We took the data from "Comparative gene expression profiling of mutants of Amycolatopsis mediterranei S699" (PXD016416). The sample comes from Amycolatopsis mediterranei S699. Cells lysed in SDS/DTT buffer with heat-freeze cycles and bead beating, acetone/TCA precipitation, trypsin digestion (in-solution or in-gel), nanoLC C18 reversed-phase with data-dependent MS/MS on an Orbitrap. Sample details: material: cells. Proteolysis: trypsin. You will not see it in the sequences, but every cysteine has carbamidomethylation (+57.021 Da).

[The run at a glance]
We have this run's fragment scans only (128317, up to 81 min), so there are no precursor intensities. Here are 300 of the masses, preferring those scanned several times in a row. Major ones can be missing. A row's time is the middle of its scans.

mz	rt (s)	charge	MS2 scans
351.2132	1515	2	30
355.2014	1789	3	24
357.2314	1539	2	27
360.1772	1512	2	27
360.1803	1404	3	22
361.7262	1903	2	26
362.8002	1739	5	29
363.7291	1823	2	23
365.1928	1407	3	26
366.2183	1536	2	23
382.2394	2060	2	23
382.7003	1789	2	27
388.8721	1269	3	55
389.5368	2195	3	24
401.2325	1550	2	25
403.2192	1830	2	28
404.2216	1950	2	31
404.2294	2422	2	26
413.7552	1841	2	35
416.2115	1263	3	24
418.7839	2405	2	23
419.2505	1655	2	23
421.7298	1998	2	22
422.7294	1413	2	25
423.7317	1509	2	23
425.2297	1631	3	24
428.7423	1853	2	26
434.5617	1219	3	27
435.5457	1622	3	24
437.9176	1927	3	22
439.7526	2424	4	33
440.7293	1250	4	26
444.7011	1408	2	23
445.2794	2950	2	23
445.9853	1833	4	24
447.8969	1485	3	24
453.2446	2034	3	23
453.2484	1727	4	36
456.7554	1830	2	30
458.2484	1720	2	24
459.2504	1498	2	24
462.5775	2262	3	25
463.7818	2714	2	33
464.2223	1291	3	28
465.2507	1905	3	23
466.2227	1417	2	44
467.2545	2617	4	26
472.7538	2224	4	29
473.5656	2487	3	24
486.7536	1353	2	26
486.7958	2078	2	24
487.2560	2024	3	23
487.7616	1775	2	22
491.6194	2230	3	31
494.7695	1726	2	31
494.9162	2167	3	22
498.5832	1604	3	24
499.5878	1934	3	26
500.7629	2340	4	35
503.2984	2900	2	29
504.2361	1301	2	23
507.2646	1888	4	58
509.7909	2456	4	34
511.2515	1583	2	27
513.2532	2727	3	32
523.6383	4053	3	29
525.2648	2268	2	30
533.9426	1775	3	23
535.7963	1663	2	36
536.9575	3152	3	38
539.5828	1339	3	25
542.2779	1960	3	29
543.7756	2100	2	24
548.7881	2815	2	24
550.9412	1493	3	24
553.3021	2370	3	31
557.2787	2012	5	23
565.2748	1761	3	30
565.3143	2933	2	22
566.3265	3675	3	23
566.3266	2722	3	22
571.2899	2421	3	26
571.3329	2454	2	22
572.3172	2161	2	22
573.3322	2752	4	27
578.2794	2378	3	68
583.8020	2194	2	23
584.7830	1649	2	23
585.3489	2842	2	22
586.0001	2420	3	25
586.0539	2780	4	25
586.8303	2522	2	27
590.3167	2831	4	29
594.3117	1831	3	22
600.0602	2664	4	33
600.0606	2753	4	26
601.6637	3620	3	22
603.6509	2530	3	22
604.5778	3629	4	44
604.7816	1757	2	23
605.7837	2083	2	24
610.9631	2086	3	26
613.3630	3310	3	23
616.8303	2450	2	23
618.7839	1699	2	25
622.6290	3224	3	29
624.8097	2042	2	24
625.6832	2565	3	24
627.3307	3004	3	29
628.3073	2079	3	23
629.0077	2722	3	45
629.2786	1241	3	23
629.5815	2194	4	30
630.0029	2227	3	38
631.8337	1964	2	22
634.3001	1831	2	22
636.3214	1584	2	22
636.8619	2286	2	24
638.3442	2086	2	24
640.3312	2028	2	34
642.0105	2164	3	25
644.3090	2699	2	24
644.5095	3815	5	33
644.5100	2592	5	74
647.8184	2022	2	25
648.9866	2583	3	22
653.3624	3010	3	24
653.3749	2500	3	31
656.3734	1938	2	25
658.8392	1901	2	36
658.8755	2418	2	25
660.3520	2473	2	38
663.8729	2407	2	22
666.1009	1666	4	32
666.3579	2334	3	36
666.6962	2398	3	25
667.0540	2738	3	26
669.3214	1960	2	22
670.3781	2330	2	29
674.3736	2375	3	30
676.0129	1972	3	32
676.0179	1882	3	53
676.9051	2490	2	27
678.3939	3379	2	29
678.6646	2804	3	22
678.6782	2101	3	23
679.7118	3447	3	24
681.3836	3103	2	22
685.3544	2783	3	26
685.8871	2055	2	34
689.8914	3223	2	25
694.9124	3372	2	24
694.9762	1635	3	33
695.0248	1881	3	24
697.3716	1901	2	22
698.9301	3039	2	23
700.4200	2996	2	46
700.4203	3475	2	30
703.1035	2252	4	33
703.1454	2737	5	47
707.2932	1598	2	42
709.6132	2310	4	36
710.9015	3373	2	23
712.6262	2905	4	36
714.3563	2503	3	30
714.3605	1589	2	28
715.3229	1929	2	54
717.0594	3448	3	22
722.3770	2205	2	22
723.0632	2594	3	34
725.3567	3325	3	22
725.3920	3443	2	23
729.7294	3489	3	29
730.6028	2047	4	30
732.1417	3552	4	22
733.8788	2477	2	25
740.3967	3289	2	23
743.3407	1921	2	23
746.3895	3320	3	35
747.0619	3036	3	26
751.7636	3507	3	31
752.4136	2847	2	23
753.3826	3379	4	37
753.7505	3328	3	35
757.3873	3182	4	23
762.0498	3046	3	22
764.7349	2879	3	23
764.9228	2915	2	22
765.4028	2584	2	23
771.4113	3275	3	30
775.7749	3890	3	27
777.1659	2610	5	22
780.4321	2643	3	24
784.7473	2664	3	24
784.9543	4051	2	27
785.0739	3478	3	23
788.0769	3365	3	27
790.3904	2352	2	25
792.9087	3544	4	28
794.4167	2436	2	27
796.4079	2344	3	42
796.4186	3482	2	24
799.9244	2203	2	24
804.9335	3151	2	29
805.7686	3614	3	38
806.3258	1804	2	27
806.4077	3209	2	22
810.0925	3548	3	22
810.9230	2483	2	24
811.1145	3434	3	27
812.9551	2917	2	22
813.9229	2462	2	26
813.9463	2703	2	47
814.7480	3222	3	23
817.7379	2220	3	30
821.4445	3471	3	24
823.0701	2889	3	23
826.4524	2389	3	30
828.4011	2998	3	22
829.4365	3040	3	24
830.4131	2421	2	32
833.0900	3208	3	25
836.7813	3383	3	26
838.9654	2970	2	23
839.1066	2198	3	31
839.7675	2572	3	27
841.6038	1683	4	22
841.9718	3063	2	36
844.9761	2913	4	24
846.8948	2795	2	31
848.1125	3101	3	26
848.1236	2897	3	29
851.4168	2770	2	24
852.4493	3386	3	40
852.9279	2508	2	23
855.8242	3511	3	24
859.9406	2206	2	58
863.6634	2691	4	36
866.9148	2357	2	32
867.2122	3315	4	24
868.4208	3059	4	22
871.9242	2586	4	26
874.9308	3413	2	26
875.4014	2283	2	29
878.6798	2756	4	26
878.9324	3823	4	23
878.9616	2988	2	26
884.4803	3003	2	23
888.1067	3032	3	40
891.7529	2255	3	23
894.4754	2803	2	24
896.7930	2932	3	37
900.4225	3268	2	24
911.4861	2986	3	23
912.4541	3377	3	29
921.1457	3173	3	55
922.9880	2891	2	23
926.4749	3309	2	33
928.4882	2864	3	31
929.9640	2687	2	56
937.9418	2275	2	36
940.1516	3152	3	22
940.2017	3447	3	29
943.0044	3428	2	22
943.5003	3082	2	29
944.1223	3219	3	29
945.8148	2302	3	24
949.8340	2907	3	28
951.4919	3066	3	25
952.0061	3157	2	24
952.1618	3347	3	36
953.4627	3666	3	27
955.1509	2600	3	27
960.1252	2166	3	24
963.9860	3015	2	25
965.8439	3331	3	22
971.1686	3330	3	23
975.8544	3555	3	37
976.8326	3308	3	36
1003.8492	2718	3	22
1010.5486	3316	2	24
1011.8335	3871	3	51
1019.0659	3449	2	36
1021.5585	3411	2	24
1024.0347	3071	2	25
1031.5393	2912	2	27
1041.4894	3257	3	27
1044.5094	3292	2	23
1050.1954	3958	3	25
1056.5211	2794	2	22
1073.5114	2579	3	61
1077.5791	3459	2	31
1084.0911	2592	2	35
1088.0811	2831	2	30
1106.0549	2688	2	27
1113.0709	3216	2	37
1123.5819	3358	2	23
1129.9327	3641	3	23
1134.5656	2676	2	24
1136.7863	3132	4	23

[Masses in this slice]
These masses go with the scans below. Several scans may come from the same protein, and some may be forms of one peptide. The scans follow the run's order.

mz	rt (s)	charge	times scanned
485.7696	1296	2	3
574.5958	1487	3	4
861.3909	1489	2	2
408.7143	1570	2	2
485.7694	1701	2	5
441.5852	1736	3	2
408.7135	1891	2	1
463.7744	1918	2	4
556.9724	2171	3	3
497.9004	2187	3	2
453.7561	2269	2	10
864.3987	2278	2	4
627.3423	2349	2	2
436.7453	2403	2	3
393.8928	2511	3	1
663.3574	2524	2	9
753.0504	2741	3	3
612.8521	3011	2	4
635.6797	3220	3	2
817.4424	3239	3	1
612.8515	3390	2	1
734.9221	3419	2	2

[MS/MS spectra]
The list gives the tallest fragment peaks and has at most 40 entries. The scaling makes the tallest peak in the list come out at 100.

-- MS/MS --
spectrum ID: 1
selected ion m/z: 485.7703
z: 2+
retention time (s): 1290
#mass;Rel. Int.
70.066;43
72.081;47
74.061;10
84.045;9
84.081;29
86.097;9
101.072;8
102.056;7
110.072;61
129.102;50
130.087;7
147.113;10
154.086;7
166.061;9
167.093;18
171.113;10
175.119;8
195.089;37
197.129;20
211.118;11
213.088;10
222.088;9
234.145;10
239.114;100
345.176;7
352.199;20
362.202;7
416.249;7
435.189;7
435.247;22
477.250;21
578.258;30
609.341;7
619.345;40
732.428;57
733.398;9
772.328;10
Explained peaks: 147.113 = y1, 234.145 = y2, 362.202 = y3, 619.345 = y6, 732.428 = y7, 435.247 = y8 2+, 239.114 = b2, 352.199 = b3, 609.341 = b6, 129.102 = y1-H2O, 130.087 = y1-NH3, 345.176 = y3-NH3, 74.061 = a1, 211.118 = a2, 72.081 = immonium V, 84.045 = immonium Q-NH3, 84.081 = immonium K-NH3, 86.097 = immonium L/I, 101.072 = immonium Q, 110.072 = immonium H
Interpretation: THLASVQSK
Estimated confidence: 99%
Other possibilities: n/a
Protein: Two-component system response regulator (RAM_47550, A0A9R0PAD9)

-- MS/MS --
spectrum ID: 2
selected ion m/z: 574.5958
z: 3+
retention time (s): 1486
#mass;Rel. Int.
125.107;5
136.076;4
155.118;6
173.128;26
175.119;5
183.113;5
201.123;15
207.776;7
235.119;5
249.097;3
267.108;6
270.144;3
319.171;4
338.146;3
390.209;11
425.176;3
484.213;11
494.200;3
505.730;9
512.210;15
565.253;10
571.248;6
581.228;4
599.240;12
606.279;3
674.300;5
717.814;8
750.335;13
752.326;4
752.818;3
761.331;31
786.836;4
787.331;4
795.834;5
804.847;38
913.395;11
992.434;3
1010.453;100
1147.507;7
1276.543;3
Explained peaks: 175.119 = y1, 319.171 = y3, 390.209 = y4, 606.279 = y6, 750.335 = y8, 913.395 = y9, 1010.453 = y10, 505.730 = y10 2+, 1147.507 = y11, 1276.543 = y12, 674.300 = y13 2+, 717.814 = y14 2+, 761.331 = y15 2+, 804.847 = y16 2+, 201.123 = b2, 992.434 = y10-H2O, 565.253 = y11-H2O 2+, 752.326 = y15-H2O 2+, 752.818 = y15-NH3 2+, 795.834 = y16-H2O 2+, 183.113 = b2-H2O, 270.144 = b3-H2O, 173.128 = a2, 235.119 = internal HP, 249.097 = internal EH-H2O, 267.108 = internal EH, 338.146 = internal AEH, 425.176 = internal SAEH, 136.076 = immonium Y
Interpretation: LSSSAEHPYGSSEAGSR
Estimated confidence: 99%
Other possibilities: n/a
Protein: dCTP deaminase, dUMP-forming (dcd, A0A9R0P7Q9)

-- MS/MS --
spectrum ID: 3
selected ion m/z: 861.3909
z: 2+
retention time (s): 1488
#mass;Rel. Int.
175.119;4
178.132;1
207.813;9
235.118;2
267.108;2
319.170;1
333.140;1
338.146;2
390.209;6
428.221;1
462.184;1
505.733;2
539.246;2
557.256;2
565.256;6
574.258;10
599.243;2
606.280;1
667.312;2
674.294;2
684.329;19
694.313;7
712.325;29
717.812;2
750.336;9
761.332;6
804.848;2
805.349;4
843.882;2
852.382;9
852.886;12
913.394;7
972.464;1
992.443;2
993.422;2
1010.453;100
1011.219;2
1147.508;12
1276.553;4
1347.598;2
Same neutral mass as scan 2, in a different charge state and at about the same time. The peaks in common include that scan's y10, y10 2+, y11, y12, y13 2+, y14 2+, y15 2+ and y16 2+.
Explained peaks: 175.119 = y1, 319.170 = y3, 390.209 = y4, 606.280 = y6, 750.336 = y8, 913.394 = y9, 1010.453 = y10, 505.733 = y10 2+, 1147.508 = y11, 574.258 = y11 2+, 1276.553 = y12, 1347.598 = y13, 674.294 = y13 2+, 717.812 = y14 2+, 761.332 = y15 2+, 804.848 = y16 2+, 712.325 = b7, 992.443 = y10-H2O, 993.422 = y10-NH3, 565.256 = y11-H2O 2+, 557.256 = b6-H2O, 694.313 = b7-H2O, 684.329 = a7, 852.382 = precursor-H2O 2+, 852.886 = precursor-NH3 2+, 235.118 = internal HP, 267.108 = internal EH, 333.140 = internal SSSA, 338.146 = internal AEH
Interpretation: LSSSAEHPYGSSEAGSR
Estimated confidence: 99%
Other possibilities: n/a
Protein: dCTP deaminase, dUMP-forming (dcd, A0A9R0P7Q9)

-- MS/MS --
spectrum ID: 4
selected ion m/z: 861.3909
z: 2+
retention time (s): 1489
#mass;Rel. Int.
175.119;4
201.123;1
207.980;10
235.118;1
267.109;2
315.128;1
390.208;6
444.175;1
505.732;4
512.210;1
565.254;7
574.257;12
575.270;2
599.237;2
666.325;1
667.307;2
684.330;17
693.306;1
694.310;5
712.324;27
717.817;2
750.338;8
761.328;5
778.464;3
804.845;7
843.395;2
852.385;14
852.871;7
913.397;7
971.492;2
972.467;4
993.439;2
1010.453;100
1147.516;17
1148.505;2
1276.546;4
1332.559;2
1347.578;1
Same precursor as scan 3 and at about the same time. The peaks in common include scan 3's y10 2+, y11, y11 2+, y12, y13, y14 2+, y15 2+ and y16 2+.
Explained peaks: 175.119 = y1, 390.208 = y4, 693.306 = y7, 750.338 = y8, 913.397 = y9, 1010.453 = y10, 505.732 = y10 2+, 1147.516 = y11, 574.257 = y11 2+, 1276.546 = y12, 1347.578 = y13, 717.817 = y14 2+, 761.328 = y15 2+, 804.845 = y16 2+, 201.123 = b2, 575.270 = b6, 712.324 = b7, 1332.559 = b13, 993.439 = y10-NH3, 565.254 = y11-H2O 2+, 694.310 = b7-H2O, 684.330 = a7, 852.385 = precursor-H2O 2+, 852.871 = precursor-NH3 2+, 235.118 = internal HP, 267.109 = internal EH
Interpretation: LSSSAEHPYGSSEAGSR
Estimated confidence: 99%
Other possibilities: n/a
Protein: dCTP deaminase, dUMP-forming (dcd, A0A9R0P7Q9)

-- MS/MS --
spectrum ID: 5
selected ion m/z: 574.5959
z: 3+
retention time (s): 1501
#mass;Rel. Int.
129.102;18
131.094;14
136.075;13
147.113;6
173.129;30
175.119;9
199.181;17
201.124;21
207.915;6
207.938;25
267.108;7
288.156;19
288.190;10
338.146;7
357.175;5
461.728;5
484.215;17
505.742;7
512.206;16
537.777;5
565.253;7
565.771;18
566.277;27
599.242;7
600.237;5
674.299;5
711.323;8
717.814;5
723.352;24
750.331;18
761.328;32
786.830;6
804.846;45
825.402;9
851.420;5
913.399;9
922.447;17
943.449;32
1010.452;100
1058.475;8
The same precursor as scan 2 and at about the same time. Recurring here: that scan's y1, y8, y9, y10, y13 2+, y14 2+, y15 2+ and y16 2+.
Explained peaks: 175.119 = y1, 750.331 = y8, 913.399 = y9, 1010.452 = y10, 674.299 = y13 2+, 717.814 = y14 2+, 761.328 = y15 2+, 804.846 = y16 2+, 201.124 = b2, 288.156 = b3, 565.253 = y11-H2O 2+, 357.175 = b4-H2O, 173.129 = a2, 267.108 = internal EH, 338.146 = internal AEH, 136.075 = immonium Y
Interpretation: LSSSAEHPYGSSEAGSR
Estimated confidence: 99%
Other possibilities: n/a
Protein: dCTP deaminase, dUMP-forming (dcd, A0A9R0P7Q9)

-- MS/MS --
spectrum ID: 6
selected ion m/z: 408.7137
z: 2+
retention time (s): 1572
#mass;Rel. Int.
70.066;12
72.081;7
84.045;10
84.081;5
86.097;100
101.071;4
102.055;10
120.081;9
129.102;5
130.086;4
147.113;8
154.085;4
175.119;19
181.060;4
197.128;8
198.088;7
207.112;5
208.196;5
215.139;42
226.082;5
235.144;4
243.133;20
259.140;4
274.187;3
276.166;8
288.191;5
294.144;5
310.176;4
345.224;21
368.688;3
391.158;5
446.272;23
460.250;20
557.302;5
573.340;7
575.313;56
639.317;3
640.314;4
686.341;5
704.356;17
Explained peaks: 175.119 = y1, 274.187 = y2, 345.224 = y3, 460.250 = y4, 573.340 = y5, 226.082 = b2-H2O, 102.055 = a1, 72.081 = immonium V, 84.045 = immonium E-H2O, 86.097 = immonium L/I
Interpretation: ENLDAVR
Estimated confidence: 90%
Other possibilities: n/a
Protein: 1,4-alpha-glucan branching enzyme GlgB (glgB, A0A9R0NV11)

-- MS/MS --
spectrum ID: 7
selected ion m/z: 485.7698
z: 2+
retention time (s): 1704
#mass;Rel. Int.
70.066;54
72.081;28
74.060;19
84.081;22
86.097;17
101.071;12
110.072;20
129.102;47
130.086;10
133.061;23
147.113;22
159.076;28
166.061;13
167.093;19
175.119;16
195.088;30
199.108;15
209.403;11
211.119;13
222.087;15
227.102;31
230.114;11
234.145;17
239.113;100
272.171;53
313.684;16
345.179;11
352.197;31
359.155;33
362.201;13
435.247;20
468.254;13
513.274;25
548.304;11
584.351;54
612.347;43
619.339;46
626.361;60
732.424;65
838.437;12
The same precursor as scan 1, but 7 min later. Recurring here: that scan's b2, b3, y1, y2, y3, y6, y7 and y8 2+.
Explained peaks: 147.113 = y1, 234.145 = y2, 362.201 = y3, 548.304 = y5, 619.339 = y6, 732.424 = y7, 435.247 = y8 2+, 239.113 = b2, 352.197 = b3, 129.102 = y1-H2O, 130.086 = y1-NH3, 345.179 = y3-NH3, 74.060 = a1, 211.119 = a2, 159.076 = internal AS, 72.081 = immonium V, 84.081 = immonium K-NH3, 86.097 = immonium L/I, 101.071 = immonium Q, 110.072 = immonium H
Interpretation: THLASVQSK
Estimated confidence: 99%
Other possibilities: n/a
Protein: Two-component system response regulator (RAM_47550, A0A9R0PAD9)

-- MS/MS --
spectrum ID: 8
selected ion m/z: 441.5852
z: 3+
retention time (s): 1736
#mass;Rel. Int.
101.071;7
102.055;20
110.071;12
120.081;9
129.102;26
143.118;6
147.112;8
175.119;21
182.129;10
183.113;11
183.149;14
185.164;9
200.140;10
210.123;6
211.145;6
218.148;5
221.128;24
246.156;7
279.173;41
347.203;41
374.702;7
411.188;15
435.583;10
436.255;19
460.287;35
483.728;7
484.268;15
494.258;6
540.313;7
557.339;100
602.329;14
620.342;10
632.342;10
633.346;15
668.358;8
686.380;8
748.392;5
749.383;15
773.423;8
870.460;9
Explained peaks: 175.119 = y1, 246.156 = y2, 347.203 = y3, 460.287 = y4, 557.339 = y5, 279.173 = y5 2+, 686.380 = y6, 870.460 = y8, 484.268 = y9 2+, 540.313 = y5-NH3, 210.123 = b2-H2O, 436.255 = b4-NH3, 620.342 = b6-NH3, 748.392 = b7-H2O, 749.383 = b7-NH3, 374.702 = b7-H2O 2+, 101.071 = a1, 200.140 = a2, 435.583 = precursor-H2O 3+, 183.149 = internal PL-CO, 211.145 = internal PL, 411.188 = internal PPSE, 102.055 = immonium E
Interpretation: QVKPPSEPLTAR
Estimated confidence: 99%
Other possibilities: n/a
Protein: Two-component system response regulator (RAM_47550, A0A9R0PAD9)

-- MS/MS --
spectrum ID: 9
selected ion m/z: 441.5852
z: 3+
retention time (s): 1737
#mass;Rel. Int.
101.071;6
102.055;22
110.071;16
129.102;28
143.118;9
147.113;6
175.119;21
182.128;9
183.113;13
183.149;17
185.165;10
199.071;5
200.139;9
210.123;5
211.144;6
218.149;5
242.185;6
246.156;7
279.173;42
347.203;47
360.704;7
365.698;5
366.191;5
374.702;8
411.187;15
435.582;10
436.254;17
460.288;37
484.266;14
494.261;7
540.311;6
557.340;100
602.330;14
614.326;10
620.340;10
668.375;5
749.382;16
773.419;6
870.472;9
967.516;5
Same precursor as scan 8 and at about the same time. Recurring here: scan 8's y1, y2, y3, y4, y5, y5 2+, y8 and y9 2+.
Explained peaks: 175.119 = y1, 246.156 = y2, 347.203 = y3, 460.288 = y4, 557.340 = y5, 279.173 = y5 2+, 773.419 = y7, 870.472 = y8, 967.516 = y9, 484.266 = y9 2+, 540.311 = y5-NH3, 668.375 = y6-H2O, 210.123 = b2-H2O, 436.254 = b4-NH3, 620.340 = b6-NH3, 749.382 = b7-NH3, 374.702 = b7-H2O 2+, 101.071 = a1, 200.139 = a2, 435.582 = precursor-H2O 3+, 183.149 = internal PL-CO, 211.144 = internal PL, 411.187 = internal PPSE, 102.055 = immonium E
Interpretation: QVKPPSEPLTAR
Estimated confidence: 99%
Other possibilities: n/a
Protein: Two-component system response regulator (RAM_47550, A0A9R0PAD9)

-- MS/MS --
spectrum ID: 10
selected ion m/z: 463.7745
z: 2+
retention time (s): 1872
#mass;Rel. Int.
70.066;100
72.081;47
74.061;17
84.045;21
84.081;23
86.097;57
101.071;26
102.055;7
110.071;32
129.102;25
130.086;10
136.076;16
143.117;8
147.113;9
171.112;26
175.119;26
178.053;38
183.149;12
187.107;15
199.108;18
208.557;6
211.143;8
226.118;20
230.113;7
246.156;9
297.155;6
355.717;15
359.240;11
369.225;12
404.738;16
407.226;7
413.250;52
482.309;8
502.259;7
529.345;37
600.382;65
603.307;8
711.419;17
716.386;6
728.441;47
Explained peaks: 175.119 = y1, 246.156 = y2, 359.240 = y3, 529.345 = y5, 600.382 = y6, 728.441 = y7, 413.250 = y8 2+, 199.108 = b2, 711.419 = y7-NH3, 404.738 = y8-NH3 2+, 74.061 = a1, 171.112 = a2, 226.118 = internal PQ, 297.155 = internal PQA, 70.066 = immonium P, 84.045 = immonium Q-NH3, 86.097 = immonium L/I, 101.071 = immonium Q
Interpretation: TPQAGLLAR
Estimated confidence: 99%
Other possibilities: n/a
Protein: Methyltransferase (RAM_17425, A0A9R0NWL9)

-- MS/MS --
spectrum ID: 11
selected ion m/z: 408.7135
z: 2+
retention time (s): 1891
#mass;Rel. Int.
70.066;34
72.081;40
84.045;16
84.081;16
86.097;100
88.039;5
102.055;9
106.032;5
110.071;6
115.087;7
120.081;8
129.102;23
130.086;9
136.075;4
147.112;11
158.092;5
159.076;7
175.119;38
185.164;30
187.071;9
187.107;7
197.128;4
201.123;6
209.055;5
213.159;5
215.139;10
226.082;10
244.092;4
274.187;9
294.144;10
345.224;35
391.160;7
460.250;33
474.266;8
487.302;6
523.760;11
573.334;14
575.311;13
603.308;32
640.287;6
Same precursor as scan 6, but 5 min later. The peaks in common include scan 6's y1, y2, y3, y4 and y5.
Explained peaks: 175.119 = y1, 274.187 = y2, 345.224 = y3, 460.250 = y4, 573.334 = y5, 244.092 = b2, 158.092 = y1-NH3, 226.082 = b2-H2O, 102.055 = a1, 159.076 = internal DA-CO, 187.071 = internal DA, 72.081 = immonium V, 84.045 = immonium E-H2O, 86.097 = immonium L/I, 88.039 = immonium D
Interpretation: ENLDAVR
Estimated confidence: 90%
Other possibilities: n/a
Protein: 1,4-alpha-glucan branching enzyme GlgB (glgB, A0A9R0NV11)

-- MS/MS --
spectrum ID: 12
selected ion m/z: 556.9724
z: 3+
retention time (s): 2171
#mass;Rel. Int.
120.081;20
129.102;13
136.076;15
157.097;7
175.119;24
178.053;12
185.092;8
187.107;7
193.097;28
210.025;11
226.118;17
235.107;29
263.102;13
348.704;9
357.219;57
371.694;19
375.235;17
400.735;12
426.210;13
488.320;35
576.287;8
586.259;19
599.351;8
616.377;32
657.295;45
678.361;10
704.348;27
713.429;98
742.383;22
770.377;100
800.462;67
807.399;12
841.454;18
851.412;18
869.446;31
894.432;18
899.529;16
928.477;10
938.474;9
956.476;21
Explained peaks: 175.119 = y1, 375.235 = y3, 488.320 = y4, 616.377 = y5, 713.429 = y6, 357.219 = y6 2+, 800.462 = y7, 400.735 = y7 2+, 899.529 = y8, 586.259 = b6, 657.295 = b7, 770.377 = b8, 869.446 = b9, 956.476 = b10, 599.351 = y5-NH3, 348.704 = y6-NH3 2+, 938.474 = b10-H2O, 742.383 = a8, 841.454 = a9, 157.097 = internal SP-CO, 185.092 = internal SP, 187.107 = internal VS, 226.118 = internal PQ
Interpretation: AADRGDALVSPQITVR
Estimated confidence: 99%
Other possibilities: n/a
Protein: Two-component system response regulator (RAM_47550, A0A9R0PAD9)

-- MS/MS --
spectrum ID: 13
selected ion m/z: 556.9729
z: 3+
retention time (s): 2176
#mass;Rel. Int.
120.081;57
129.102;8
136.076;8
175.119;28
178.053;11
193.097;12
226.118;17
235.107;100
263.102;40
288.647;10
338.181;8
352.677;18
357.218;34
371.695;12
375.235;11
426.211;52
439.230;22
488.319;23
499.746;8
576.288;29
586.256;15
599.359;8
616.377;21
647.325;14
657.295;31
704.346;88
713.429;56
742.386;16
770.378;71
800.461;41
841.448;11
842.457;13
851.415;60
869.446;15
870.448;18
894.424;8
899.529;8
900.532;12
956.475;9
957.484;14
Same precursor as scan 12 and at about the same time. Recurring here: that scan's y1, y3, y4, y5, y6, y6 2+, y7 and y8.
Explained peaks: 175.119 = y1, 375.235 = y3, 488.319 = y4, 616.377 = y5, 713.429 = y6, 357.218 = y6 2+, 800.461 = y7, 899.529 = y8, 586.256 = b6, 657.295 = b7, 770.378 = b8, 869.446 = b9, 956.475 = b10, 742.386 = a8, 841.448 = a9
Interpretation: AADRGDALVSPQITVR
Estimated confidence: 99%
Other possibilities: n/a
Protein: Two-component system response regulator (RAM_47550, A0A9R0PAD9)
Probable co-eluting peptide: DFFGAHTYR (2+), giving 263.102 = b2, 338.181 = y2, 439.230 = y3, 576.288 = y4, 647.325 = y5, 704.346 = y6, 851.415 = y7

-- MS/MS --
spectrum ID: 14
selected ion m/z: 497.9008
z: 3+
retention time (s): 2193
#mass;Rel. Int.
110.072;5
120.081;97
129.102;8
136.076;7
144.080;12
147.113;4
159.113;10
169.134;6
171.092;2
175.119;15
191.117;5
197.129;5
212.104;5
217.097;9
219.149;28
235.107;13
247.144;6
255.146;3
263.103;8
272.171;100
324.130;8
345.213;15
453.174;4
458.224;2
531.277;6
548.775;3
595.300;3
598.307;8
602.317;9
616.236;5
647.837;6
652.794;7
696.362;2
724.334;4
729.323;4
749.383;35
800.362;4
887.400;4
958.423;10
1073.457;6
Explained peaks: 175.119 = y1, 272.171 = y2, 595.300 = y5, 724.334 = y6, 887.400 = y7, 263.103 = b2, 255.146 = y2-NH3, 235.107 = a2, 324.130 = internal HAD, 453.174 = internal EHAD, 110.072 = immonium H, 120.081 = immonium F, 136.076 = immonium Y
Interpretation: FDGTALYEHADPR
Estimated confidence: 90%
Other possibilities: n/a
Protein: 1,4-alpha-glucan branching enzyme GlgB (glgB, A0A9R0NV11)
Probable co-eluting peptide: FVFAGEPTK (2+), giving 147.113 = y1, 247.144 = b2, 345.213 = y3, 531.277 = y5, 602.317 = y6, 749.383 = y7

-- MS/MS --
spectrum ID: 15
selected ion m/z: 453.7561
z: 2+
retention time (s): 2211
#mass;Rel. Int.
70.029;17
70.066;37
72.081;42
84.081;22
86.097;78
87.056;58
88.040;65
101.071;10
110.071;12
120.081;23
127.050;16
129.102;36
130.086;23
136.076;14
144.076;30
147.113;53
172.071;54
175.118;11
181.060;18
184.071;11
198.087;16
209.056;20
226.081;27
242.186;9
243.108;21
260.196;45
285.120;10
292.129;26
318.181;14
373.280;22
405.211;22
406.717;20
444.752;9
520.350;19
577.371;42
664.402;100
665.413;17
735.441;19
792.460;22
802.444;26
Explained peaks: 147.113 = y1, 260.196 = y2, 373.280 = y3, 520.350 = y4, 577.371 = y5, 664.402 = y6, 735.441 = y7, 792.460 = y8, 172.071 = b2, 243.108 = b3, 129.102 = y1-H2O, 130.086 = y1-NH3, 242.186 = y2-H2O, 226.081 = b3-NH3, 87.056 = a1, 144.076 = a2, 444.752 = precursor-H2O 2+, 292.129 = internal SGF, 318.181 = internal GFL, 405.211 = internal SGFL, 84.081 = immonium K-NH3, 86.097 = immonium L/I, 120.081 = immonium F
Interpretation: NGASGFLLK
Estimated confidence: 99%
Other possibilities: n/a
Protein: Two-component system response regulator (RAM_47550, A0A9R0PAD9)

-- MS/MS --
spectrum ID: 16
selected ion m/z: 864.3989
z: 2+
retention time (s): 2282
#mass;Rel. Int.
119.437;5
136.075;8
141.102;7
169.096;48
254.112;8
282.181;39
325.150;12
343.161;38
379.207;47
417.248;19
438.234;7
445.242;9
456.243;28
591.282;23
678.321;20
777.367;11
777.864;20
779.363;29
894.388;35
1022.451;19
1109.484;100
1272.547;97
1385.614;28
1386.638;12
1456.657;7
Explained peaks: 379.207 = y3, 591.282 = y5, 678.321 = y6, 779.363 = y7, 894.388 = y8, 1022.451 = y9, 1109.484 = y10, 1272.547 = y11, 1385.614 = y12, 1456.657 = y13, 777.367 = y14 2+, 343.161 = b4, 456.243 = b5, 254.112 = b3-H2O, 325.150 = b4-H2O, 438.234 = b5-H2O, 141.102 = internal PA-CO, 169.096 = internal PA, 282.181 = internal PAL, 445.242 = internal PALY, 136.075 = immonium Y, 777.864 = y14 2+ isotope
Interpretation: SSPALYSQDTSPDGFR
Estimated confidence: 99%
Other possibilities: n/a
Protein: 1,4-alpha-glucan branching enzyme GlgB (glgB, A0A9R0NV11)

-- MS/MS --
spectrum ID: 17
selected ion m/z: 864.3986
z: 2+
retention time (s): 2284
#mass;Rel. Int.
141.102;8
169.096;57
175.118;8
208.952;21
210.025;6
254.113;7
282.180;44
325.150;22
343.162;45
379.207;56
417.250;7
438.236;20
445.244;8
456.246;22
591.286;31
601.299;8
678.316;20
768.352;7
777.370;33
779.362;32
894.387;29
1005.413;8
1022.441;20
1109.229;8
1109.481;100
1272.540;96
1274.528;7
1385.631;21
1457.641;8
Same precursor as scan 16 and at about the same time. Recurring here: scan 16's y6, y7, y8, y9, y10, y11, y12 and y14 2+.
Explained peaks: 175.118 = y1, 379.207 = y3, 591.286 = y5, 678.316 = y6, 779.362 = y7, 894.387 = y8, 1022.441 = y9, 1109.481 = y10, 1272.540 = y11, 1385.631 = y12, 777.370 = y14 2+, 343.162 = b4, 456.246 = b5, 1005.413 = y9-NH3, 768.352 = y14-H2O 2+, 254.113 = b3-H2O, 325.150 = b4-H2O, 438.236 = b5-H2O, 601.299 = b6-H2O, 141.102 = internal PA-CO, 169.096 = internal PA, 282.180 = internal PAL, 445.244 = internal PALY
Interpretation: SSPALYSQDTSPDGFR
Estimated confidence: 99%
Other possibilities: n/a
Protein: 1,4-alpha-glucan branching enzyme GlgB (glgB, A0A9R0NV11)

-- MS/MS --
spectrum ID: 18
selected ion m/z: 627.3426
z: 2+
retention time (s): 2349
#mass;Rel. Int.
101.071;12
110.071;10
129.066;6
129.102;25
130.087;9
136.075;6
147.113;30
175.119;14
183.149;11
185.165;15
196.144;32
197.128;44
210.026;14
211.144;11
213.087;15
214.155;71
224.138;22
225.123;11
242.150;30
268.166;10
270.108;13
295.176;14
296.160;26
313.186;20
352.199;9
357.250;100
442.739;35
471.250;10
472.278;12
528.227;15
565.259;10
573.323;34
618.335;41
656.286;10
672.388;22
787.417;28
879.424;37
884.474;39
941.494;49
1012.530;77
Explained peaks: 147.113 = y1, 357.250 = y3, 472.278 = y4, 573.323 = y5, 672.388 = y6, 787.417 = y7, 884.474 = y8, 442.739 = y8 2+, 941.494 = y9, 471.250 = y9 2+, 1012.530 = y10, 242.150 = b2, 313.186 = b3, 129.102 = y1-H2O, 130.087 = y1-NH3, 224.138 = b2-H2O, 225.123 = b2-NH3, 295.176 = b3-H2O, 296.160 = b3-NH3, 352.199 = b4-H2O, 565.259 = b6-NH3, 879.424 = b9-H2O, 101.071 = a1, 214.155 = a2, 618.335 = precursor-H2O 2+, 129.066 = internal AG, 183.149 = internal PL-CO, 211.144 = internal PL, 213.087 = internal PD, 270.108 = internal GPD, 528.227 = internal PDVTD
Interpretation: QLAGPDVTDPLK
Estimated confidence: 99%
Other possibilities: n/a
Protein: Two-component system response regulator (RAM_47550, A0A9R0PAD9)

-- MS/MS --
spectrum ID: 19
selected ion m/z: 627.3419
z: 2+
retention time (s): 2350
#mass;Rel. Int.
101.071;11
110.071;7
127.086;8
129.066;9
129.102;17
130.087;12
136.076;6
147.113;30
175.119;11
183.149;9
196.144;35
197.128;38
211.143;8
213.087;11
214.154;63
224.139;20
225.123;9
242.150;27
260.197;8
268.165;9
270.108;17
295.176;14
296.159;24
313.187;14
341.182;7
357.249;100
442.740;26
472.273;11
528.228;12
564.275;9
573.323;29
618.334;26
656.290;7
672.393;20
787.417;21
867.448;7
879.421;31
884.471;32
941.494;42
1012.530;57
Same precursor as scan 18 and at about the same time. The peaks in common include scan 18's y4, y5, y6, y7, y8, y8 2+, y9 and y10.
Explained peaks: 147.113 = y1, 260.197 = y2, 357.249 = y3, 472.273 = y4, 573.323 = y5, 672.393 = y6, 787.417 = y7, 884.471 = y8, 442.740 = y8 2+, 941.494 = y9, 1012.530 = y10, 242.150 = b2, 313.187 = b3, 129.102 = y1-H2O, 130.087 = y1-NH3, 867.448 = y8-NH3, 224.139 = b2-H2O, 225.123 = b2-NH3, 295.176 = b3-H2O, 296.159 = b3-NH3, 564.275 = b6-H2O, 879.421 = b9-H2O, 101.071 = a1, 214.154 = a2, 618.334 = precursor-H2O 2+, 129.066 = internal AG, 183.149 = internal PL-CO, 211.143 = internal PL, 213.087 = internal PD, 270.108 = internal GPD, 528.228 = internal PDVTD
Interpretation: QLAGPDVTDPLK
Estimated confidence: 99%
Other possibilities: n/a
Protein: Two-component system response regulator (RAM_47550, A0A9R0PAD9)

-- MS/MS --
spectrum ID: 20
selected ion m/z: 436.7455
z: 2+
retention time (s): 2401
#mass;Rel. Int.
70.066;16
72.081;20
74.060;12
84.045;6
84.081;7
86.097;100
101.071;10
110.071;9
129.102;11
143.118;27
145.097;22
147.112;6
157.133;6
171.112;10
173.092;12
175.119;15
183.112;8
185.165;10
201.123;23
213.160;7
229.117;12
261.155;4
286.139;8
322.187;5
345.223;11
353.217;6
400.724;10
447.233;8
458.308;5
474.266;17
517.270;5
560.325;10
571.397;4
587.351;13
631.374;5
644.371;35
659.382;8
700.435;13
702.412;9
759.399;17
Explained peaks: 175.119 = y1, 345.223 = y3, 474.266 = y4, 587.351 = y5, 644.371 = y6, 759.399 = y7, 229.117 = b2, 286.139 = b3, 201.123 = a2, 143.118 = internal GL-CO, 171.112 = internal GL, 72.081 = immonium V, 84.045 = immonium E-H2O, 86.097 = immonium L/I
Interpretation: LDGLEVAR
Estimated confidence: 99%
Other possibilities: n/a
Protein: Two-component system response regulator (RAM_47550, A0A9R0PAD9)

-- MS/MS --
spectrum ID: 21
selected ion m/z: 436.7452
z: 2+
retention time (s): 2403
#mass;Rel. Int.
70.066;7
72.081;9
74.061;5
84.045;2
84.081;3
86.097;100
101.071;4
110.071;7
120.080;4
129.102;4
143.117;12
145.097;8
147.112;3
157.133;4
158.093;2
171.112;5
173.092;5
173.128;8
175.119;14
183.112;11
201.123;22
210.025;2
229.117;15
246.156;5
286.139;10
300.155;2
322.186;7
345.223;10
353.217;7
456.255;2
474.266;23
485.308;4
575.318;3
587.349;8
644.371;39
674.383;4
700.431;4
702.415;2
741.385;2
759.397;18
The same precursor as scan 20 and at about the same time. Shared peaks include that scan's b2, b3, y1, y3, y4, y5, y6 and y7.
Explained peaks: 175.119 = y1, 246.156 = y2, 345.223 = y3, 474.266 = y4, 587.349 = y5, 644.371 = y6, 759.397 = y7, 229.117 = b2, 286.139 = b3, 158.093 = y1-NH3, 456.255 = y4-H2O, 741.385 = y7-H2O, 201.123 = a2, 143.117 = internal GL-CO, 171.112 = internal GL, 300.155 = internal GLE, 72.081 = immonium V, 84.045 = immonium E-H2O, 86.097 = immonium L/I
Interpretation: LDGLEVAR
Estimated confidence: 99%
Other possibilities: n/a
Protein: Two-component system response regulator (RAM_47550, A0A9R0PAD9)

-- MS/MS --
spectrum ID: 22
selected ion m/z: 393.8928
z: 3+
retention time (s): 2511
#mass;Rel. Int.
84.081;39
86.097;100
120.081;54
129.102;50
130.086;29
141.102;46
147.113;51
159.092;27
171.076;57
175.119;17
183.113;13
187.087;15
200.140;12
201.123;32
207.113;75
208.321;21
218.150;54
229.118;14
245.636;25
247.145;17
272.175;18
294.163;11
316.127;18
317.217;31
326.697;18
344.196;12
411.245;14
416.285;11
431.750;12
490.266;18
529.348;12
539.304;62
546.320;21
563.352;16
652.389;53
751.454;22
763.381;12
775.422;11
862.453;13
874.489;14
Explained peaks: 175.119 = y1, 411.245 = y3, 539.304 = y5, 652.389 = y6, 326.697 = y6 2+, 751.454 = y7, 431.750 = y8-H2O 2+, 272.175 = a2, 86.097 = immonium L/I, 159.092 = immonium W
Interpretation: LWEVLGAHVR
Estimated confidence: 99%
Other possibilities: n/a
Protein: 1,4-alpha-glucan branching enzyme GlgB (glgB, A0A9R0NV11)

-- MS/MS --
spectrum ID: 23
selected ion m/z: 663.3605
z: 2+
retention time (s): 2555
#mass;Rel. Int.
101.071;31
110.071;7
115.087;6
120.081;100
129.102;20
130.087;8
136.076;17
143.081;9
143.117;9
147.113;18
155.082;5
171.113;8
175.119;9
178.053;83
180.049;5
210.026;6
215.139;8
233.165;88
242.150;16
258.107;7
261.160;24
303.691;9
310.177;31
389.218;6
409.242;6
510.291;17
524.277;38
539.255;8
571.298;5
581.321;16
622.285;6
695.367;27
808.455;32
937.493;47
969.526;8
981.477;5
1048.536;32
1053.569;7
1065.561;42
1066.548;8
Explained peaks: 147.113 = y1, 310.177 = y2, 409.242 = y3, 510.291 = y4, 581.321 = y5, 695.367 = y6, 808.455 = y7, 937.493 = y8, 1065.561 = y9, 261.160 = b2, 389.218 = b3, 129.102 = y1-H2O, 130.087 = y1-NH3, 1048.536 = y9-NH3, 524.277 = y9-H2O 2+, 233.165 = a2, 242.150 = internal LQ, 258.107 = internal QE, 101.071 = immonium Q, 120.081 = immonium F, 136.076 = immonium Y
Interpretation: FLQELNATVYK
Estimated confidence: 99%
Other possibilities: n/a
Protein: 1,4-alpha-glucan branching enzyme GlgB (glgB, A0A9R0NV11)

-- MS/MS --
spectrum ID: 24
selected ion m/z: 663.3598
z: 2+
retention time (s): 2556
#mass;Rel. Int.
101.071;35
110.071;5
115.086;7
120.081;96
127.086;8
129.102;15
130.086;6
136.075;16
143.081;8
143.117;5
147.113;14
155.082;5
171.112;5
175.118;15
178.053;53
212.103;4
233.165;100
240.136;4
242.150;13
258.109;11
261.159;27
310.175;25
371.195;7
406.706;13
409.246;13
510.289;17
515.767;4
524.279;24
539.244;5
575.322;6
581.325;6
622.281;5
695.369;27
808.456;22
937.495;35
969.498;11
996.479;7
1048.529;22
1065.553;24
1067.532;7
The same precursor as scan 23 and at about the same time. Shared peaks include that scan's y2, y3, y4, y5, y6, y7, y8 and y9.
Explained peaks: 147.113 = y1, 310.175 = y2, 409.246 = y3, 510.289 = y4, 581.325 = y5, 695.369 = y6, 808.456 = y7, 937.495 = y8, 1065.553 = y9, 261.159 = b2, 129.102 = y1-H2O, 130.086 = y1-NH3, 1048.529 = y9-NH3, 524.279 = y9-H2O 2+, 233.165 = a2, 242.150 = internal LQ, 258.109 = internal QE, 101.071 = immonium Q, 120.081 = immonium F, 136.075 = immonium Y
Interpretation: FLQELNATVYK
Estimated confidence: 99%
Other possibilities: n/a
Protein: 1,4-alpha-glucan branching enzyme GlgB (glgB, A0A9R0NV11)

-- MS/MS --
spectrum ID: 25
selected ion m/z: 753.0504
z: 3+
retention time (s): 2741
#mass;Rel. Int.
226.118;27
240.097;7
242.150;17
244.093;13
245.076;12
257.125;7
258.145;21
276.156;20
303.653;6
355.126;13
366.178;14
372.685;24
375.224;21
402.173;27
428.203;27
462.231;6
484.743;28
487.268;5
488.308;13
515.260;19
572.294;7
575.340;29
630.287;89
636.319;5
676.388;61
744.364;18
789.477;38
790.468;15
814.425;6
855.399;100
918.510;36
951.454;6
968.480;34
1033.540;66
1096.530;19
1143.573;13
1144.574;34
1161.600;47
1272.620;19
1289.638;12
Explained peaks: 276.156 = y2, 375.224 = y3, 488.308 = y4, 575.340 = y5, 676.388 = y6, 789.477 = y7, 918.510 = y8, 1033.540 = y9, 1161.600 = y10, 814.425 = y14 2+, 402.173 = b3, 515.260 = b4, 630.287 = b5, 855.399 = b7, 428.203 = b7 2+, 968.480 = b8, 484.743 = b8 2+, 1096.530 = b9, 258.145 = y2-H2O, 1143.573 = y10-H2O, 1144.574 = y10-NH3, 572.294 = y10-H2O 2+, 1272.620 = y11-NH3, 636.319 = y11-H2O 2+, 951.454 = b8-NH3, 487.268 = a4, 226.118 = internal PQ, 242.150 = internal QL, 244.093 = internal QD, 245.076 = internal DE, 257.125 = internal QQ, 366.178 = internal HID
Interpretation: YTHIDPQLQQDELTSLVEK
Estimated confidence: 99%
Other possibilities: n/a
Protein: dCTP deaminase, dUMP-forming (dcd, A0A9R0P7Q9)

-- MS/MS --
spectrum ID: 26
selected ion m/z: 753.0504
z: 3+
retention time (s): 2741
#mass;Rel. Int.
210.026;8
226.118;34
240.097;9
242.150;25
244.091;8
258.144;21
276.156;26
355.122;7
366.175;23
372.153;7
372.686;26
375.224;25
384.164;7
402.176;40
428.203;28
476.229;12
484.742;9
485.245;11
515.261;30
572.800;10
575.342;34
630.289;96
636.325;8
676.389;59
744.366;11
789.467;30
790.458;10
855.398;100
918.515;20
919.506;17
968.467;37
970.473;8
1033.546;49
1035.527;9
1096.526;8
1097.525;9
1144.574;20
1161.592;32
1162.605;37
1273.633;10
Same precursor as scan 25 and at about the same time. Recurring here: scan 25's y2, y3, y5, y6, y7, y8, y9 and y10.
Explained peaks: 276.156 = y2, 375.224 = y3, 575.342 = y5, 676.389 = y6, 789.467 = y7, 918.515 = y8, 1033.546 = y9, 1161.592 = y10, 402.176 = b3, 515.261 = b4, 630.289 = b5, 855.398 = b7, 428.203 = b7 2+, 968.467 = b8, 484.742 = b8 2+, 1096.526 = b9, 258.144 = y2-H2O, 1144.574 = y10-NH3, 572.800 = y10-NH3 2+, 636.325 = y11-H2O 2+, 384.164 = b3-H2O, 476.229 = b8-NH3 2+, 226.118 = internal PQ, 242.150 = internal QL, 244.091 = internal QD, 366.175 = internal HID, 372.153 = internal QQD, 1097.525 = b9 isotope, 1162.605 = y10 isotope
Interpretation: YTHIDPQLQQDELTSLVEK
Estimated confidence: 99%
Other possibilities: n/a
Protein: dCTP deaminase, dUMP-forming (dcd, A0A9R0P7Q9)

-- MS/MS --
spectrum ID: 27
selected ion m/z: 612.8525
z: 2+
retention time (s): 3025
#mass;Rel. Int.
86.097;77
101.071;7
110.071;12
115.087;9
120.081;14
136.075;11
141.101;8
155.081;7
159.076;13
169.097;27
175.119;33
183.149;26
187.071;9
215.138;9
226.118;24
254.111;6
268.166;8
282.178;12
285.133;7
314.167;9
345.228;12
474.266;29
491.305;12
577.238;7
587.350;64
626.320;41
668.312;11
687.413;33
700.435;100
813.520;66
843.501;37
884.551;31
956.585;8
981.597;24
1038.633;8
Explained peaks: 175.119 = y1, 345.228 = y3, 474.266 = y4, 587.350 = y5, 700.435 = y6, 813.520 = y7, 884.551 = y8, 981.597 = y9, 491.305 = y9 2+, 1038.633 = y10, 187.071 = b2, 159.076 = a2, 141.101 = internal PA-CO, 155.081 = internal GP, 169.097 = internal PA, 226.118 = internal AGP, 282.178 = internal PAL, 86.097 = immonium L/I
Interpretation: DAGPALLIEAVR
Estimated confidence: 99%
Other possibilities: n/a
Protein: Two-component system response regulator (RAM_47550, A0A9R0PAD9)

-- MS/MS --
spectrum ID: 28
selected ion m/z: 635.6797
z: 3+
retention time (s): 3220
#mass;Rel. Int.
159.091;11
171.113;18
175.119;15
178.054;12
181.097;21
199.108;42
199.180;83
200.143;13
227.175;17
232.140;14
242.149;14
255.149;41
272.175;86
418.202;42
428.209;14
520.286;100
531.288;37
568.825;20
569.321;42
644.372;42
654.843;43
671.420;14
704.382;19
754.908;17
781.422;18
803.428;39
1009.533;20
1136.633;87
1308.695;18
Explained peaks: 175.119 = y1, 232.140 = y2, 181.097 = y3 2+, 418.202 = y4, 531.288 = y5, 644.372 = y6, 781.422 = y7, 1009.533 = y9, 1308.695 = y12, 654.843 = y12 2+, 704.382 = y13 2+, 754.908 = y14 2+, 803.428 = y15 2+, 272.175 = a2, 171.113 = internal IG, 199.108 = internal PT, 199.180 = internal LI-CO, 227.175 = internal LI, 159.091 = immonium W
Interpretation: WLPTVGELDLHLIGEGR
Estimated confidence: 99%
Other possibilities: n/a
Protein: 1,4-alpha-glucan branching enzyme GlgB (glgB, A0A9R0NV11)

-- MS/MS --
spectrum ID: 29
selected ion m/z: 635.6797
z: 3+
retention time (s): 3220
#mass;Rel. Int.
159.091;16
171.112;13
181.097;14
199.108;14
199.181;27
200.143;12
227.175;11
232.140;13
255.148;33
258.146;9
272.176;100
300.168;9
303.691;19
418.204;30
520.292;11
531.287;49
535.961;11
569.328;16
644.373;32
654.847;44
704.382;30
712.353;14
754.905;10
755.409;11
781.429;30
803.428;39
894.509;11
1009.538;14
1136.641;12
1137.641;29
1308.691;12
Same precursor as scan 28 and at about the same time. Shared peaks include that scan's y6, y7, y9, y12, y12 2+, y13 2+, y14 2+ and y15 2+.
Explained peaks: 232.140 = y2, 181.097 = y3 2+, 418.204 = y4, 531.287 = y5, 644.373 = y6, 781.429 = y7, 894.509 = y8, 1009.538 = y9, 1308.691 = y12, 654.847 = y12 2+, 704.382 = y13 2+, 754.905 = y14 2+, 803.428 = y15 2+, 300.168 = b2, 272.176 = a2, 171.112 = internal IG, 199.108 = internal PT, 199.181 = internal LI-CO, 227.175 = internal LI, 258.146 = internal TVG, 159.091 = immonium W, 755.409 = y14 2+ isotope
Interpretation: WLPTVGELDLHLIGEGR
Estimated confidence: 99%
Other possibilities: n/a
Protein: 1,4-alpha-glucan branching enzyme GlgB (glgB, A0A9R0NV11)

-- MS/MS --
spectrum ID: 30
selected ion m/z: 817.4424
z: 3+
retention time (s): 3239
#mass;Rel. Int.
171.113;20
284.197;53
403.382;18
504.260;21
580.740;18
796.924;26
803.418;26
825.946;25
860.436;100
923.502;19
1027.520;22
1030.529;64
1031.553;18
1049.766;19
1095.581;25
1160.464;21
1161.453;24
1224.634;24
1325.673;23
Explained peaks: 923.502 = y9, 1095.581 = y11, 1224.634 = y12, 1325.673 = y13, 796.924 = y16 2+, 1027.520 = y21 2+, 171.113 = b2, 284.197 = b3
Interpretation: VALLFGAEGPGLTETALAAADHAVR
Estimated confidence: 90%
Other possibilities: n/a
Protein: tRNA/rRNA methyltransferase (RAM_43495, A0A9R0P6R1)

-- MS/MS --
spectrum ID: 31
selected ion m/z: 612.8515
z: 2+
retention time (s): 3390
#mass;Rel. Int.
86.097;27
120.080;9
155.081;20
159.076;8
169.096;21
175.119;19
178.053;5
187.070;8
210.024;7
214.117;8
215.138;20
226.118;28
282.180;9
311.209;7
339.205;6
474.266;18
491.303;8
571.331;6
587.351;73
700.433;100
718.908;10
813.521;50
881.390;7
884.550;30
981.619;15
The same precursor as scan 27, but 6 min later. Shared peaks include that scan's y1, y4, y5, y6, y7, y8, y9 and y9 2+.
Explained peaks: 175.119 = y1, 474.266 = y4, 587.351 = y5, 700.433 = y6, 813.521 = y7, 884.550 = y8, 981.619 = y9, 491.303 = y9 2+, 187.070 = b2, 159.076 = a2, 155.081 = internal GP, 169.096 = internal PA, 226.118 = internal AGP, 282.180 = internal PAL, 339.205 = internal GPAL, 86.097 = immonium L/I
Interpretation: DAGPALLIEAVR
Estimated confidence: 99%
Other possibilities: n/a
Protein: Two-component system response regulator (RAM_47550, A0A9R0PAD9)

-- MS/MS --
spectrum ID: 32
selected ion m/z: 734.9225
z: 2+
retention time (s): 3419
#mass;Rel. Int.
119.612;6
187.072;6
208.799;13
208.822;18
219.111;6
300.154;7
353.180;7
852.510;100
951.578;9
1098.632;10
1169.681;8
Explained peaks: 852.510 = y7, 951.578 = y8, 1098.632 = y9, 1169.681 = y10, 187.072 = b2, 300.154 = b3, 353.180 = b4-H2O, 219.111 = internal AF
Interpretation: EGIAFVPWLPIAR
Estimated confidence: 90%
Other possibilities: n/a
Protein: Oxidoreductase (RAM_40495, A0A9R0P5J6)

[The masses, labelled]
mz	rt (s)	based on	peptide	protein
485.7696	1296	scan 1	THLASVQSK	Two-component system response regulator (A0A9R0PAD9)
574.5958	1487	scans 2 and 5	LSSSAEHPYGSSEAGSR	dcd
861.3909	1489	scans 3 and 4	LSSSAEHPYGSSEAGSR	dcd
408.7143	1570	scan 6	ENLDAVR	glgB
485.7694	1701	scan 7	THLASVQSK	Two-component system response regulator (A0A9R0PAD9)
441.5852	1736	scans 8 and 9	QVKPPSEPLTAR	Two-component system response regulator (A0A9R0PAD9)
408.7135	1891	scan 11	ENLDAVR	glgB
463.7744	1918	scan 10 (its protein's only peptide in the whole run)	TPQAGLLAR	Methyltransferase (A0A9R0NWL9) (rests on one peptide)
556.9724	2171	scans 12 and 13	AADRGDALVSPQITVR	Two-component system response regulator (A0A9R0PAD9)
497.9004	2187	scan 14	FDGTALYEHADPR	glgB
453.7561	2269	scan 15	NGASGFLLK	Two-component system response regulator (A0A9R0PAD9)
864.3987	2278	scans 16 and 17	SSPALYSQDTSPDGFR	glgB
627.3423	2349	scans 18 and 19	QLAGPDVTDPLK	Two-component system response regulator (A0A9R0PAD9)
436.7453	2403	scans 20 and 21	LDGLEVAR	Two-component system response regulator (A0A9R0PAD9)
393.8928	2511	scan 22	LWEVLGAHVR	glgB
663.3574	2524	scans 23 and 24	FLQELNATVYK	glgB
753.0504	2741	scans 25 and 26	YTHIDPQLQQDELTSLVEK	dcd
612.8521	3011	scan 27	DAGPALLIEAVR	Two-component system response regulator (A0A9R0PAD9)
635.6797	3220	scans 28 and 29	WLPTVGELDLHLIGEGR	glgB
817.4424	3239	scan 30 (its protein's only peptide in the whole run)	VALLFGAEGPGLTETALAAADHAVR	tRNA/rRNA methyltransferase (A0A9R0P6R1) (rests on one peptide)
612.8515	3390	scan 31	DAGPALLIEAVR	Two-component system response regulator (A0A9R0PAD9)
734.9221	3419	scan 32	EGIAFVPWLPIAR	Oxidoreductase (A0A9R0P5J6)

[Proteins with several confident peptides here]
- Scans 1, 7, 8, 9, 12, 13, 15, 18, 19, 20, 21, 27 and 31: 7 peptides of Two-component system response regulator (RAM_47550, A0A9R0PAD9). These scans cover residues 60-79, 98-134, 148-159 and 189-197 of its 217 residues.
- Scans 2, 3, 4, 5, 25 and 26: 2 peptides of dCTP deaminase, dUMP-forming (dcd, A0A9R0P7Q9). These scans cover residues 48-66 and 154-170 of its 193 residues.
- Scans 6, 11, 14, 16, 17, 22, 23, 24, 28 and 29: 6 peptides of 1,4-alpha-glucan branching enzyme GlgB (glgB, A0A9R0NV11). These scans cover residues 103-119, 123-132, 354-366, 434-451 and 613-628 of its 735 residues.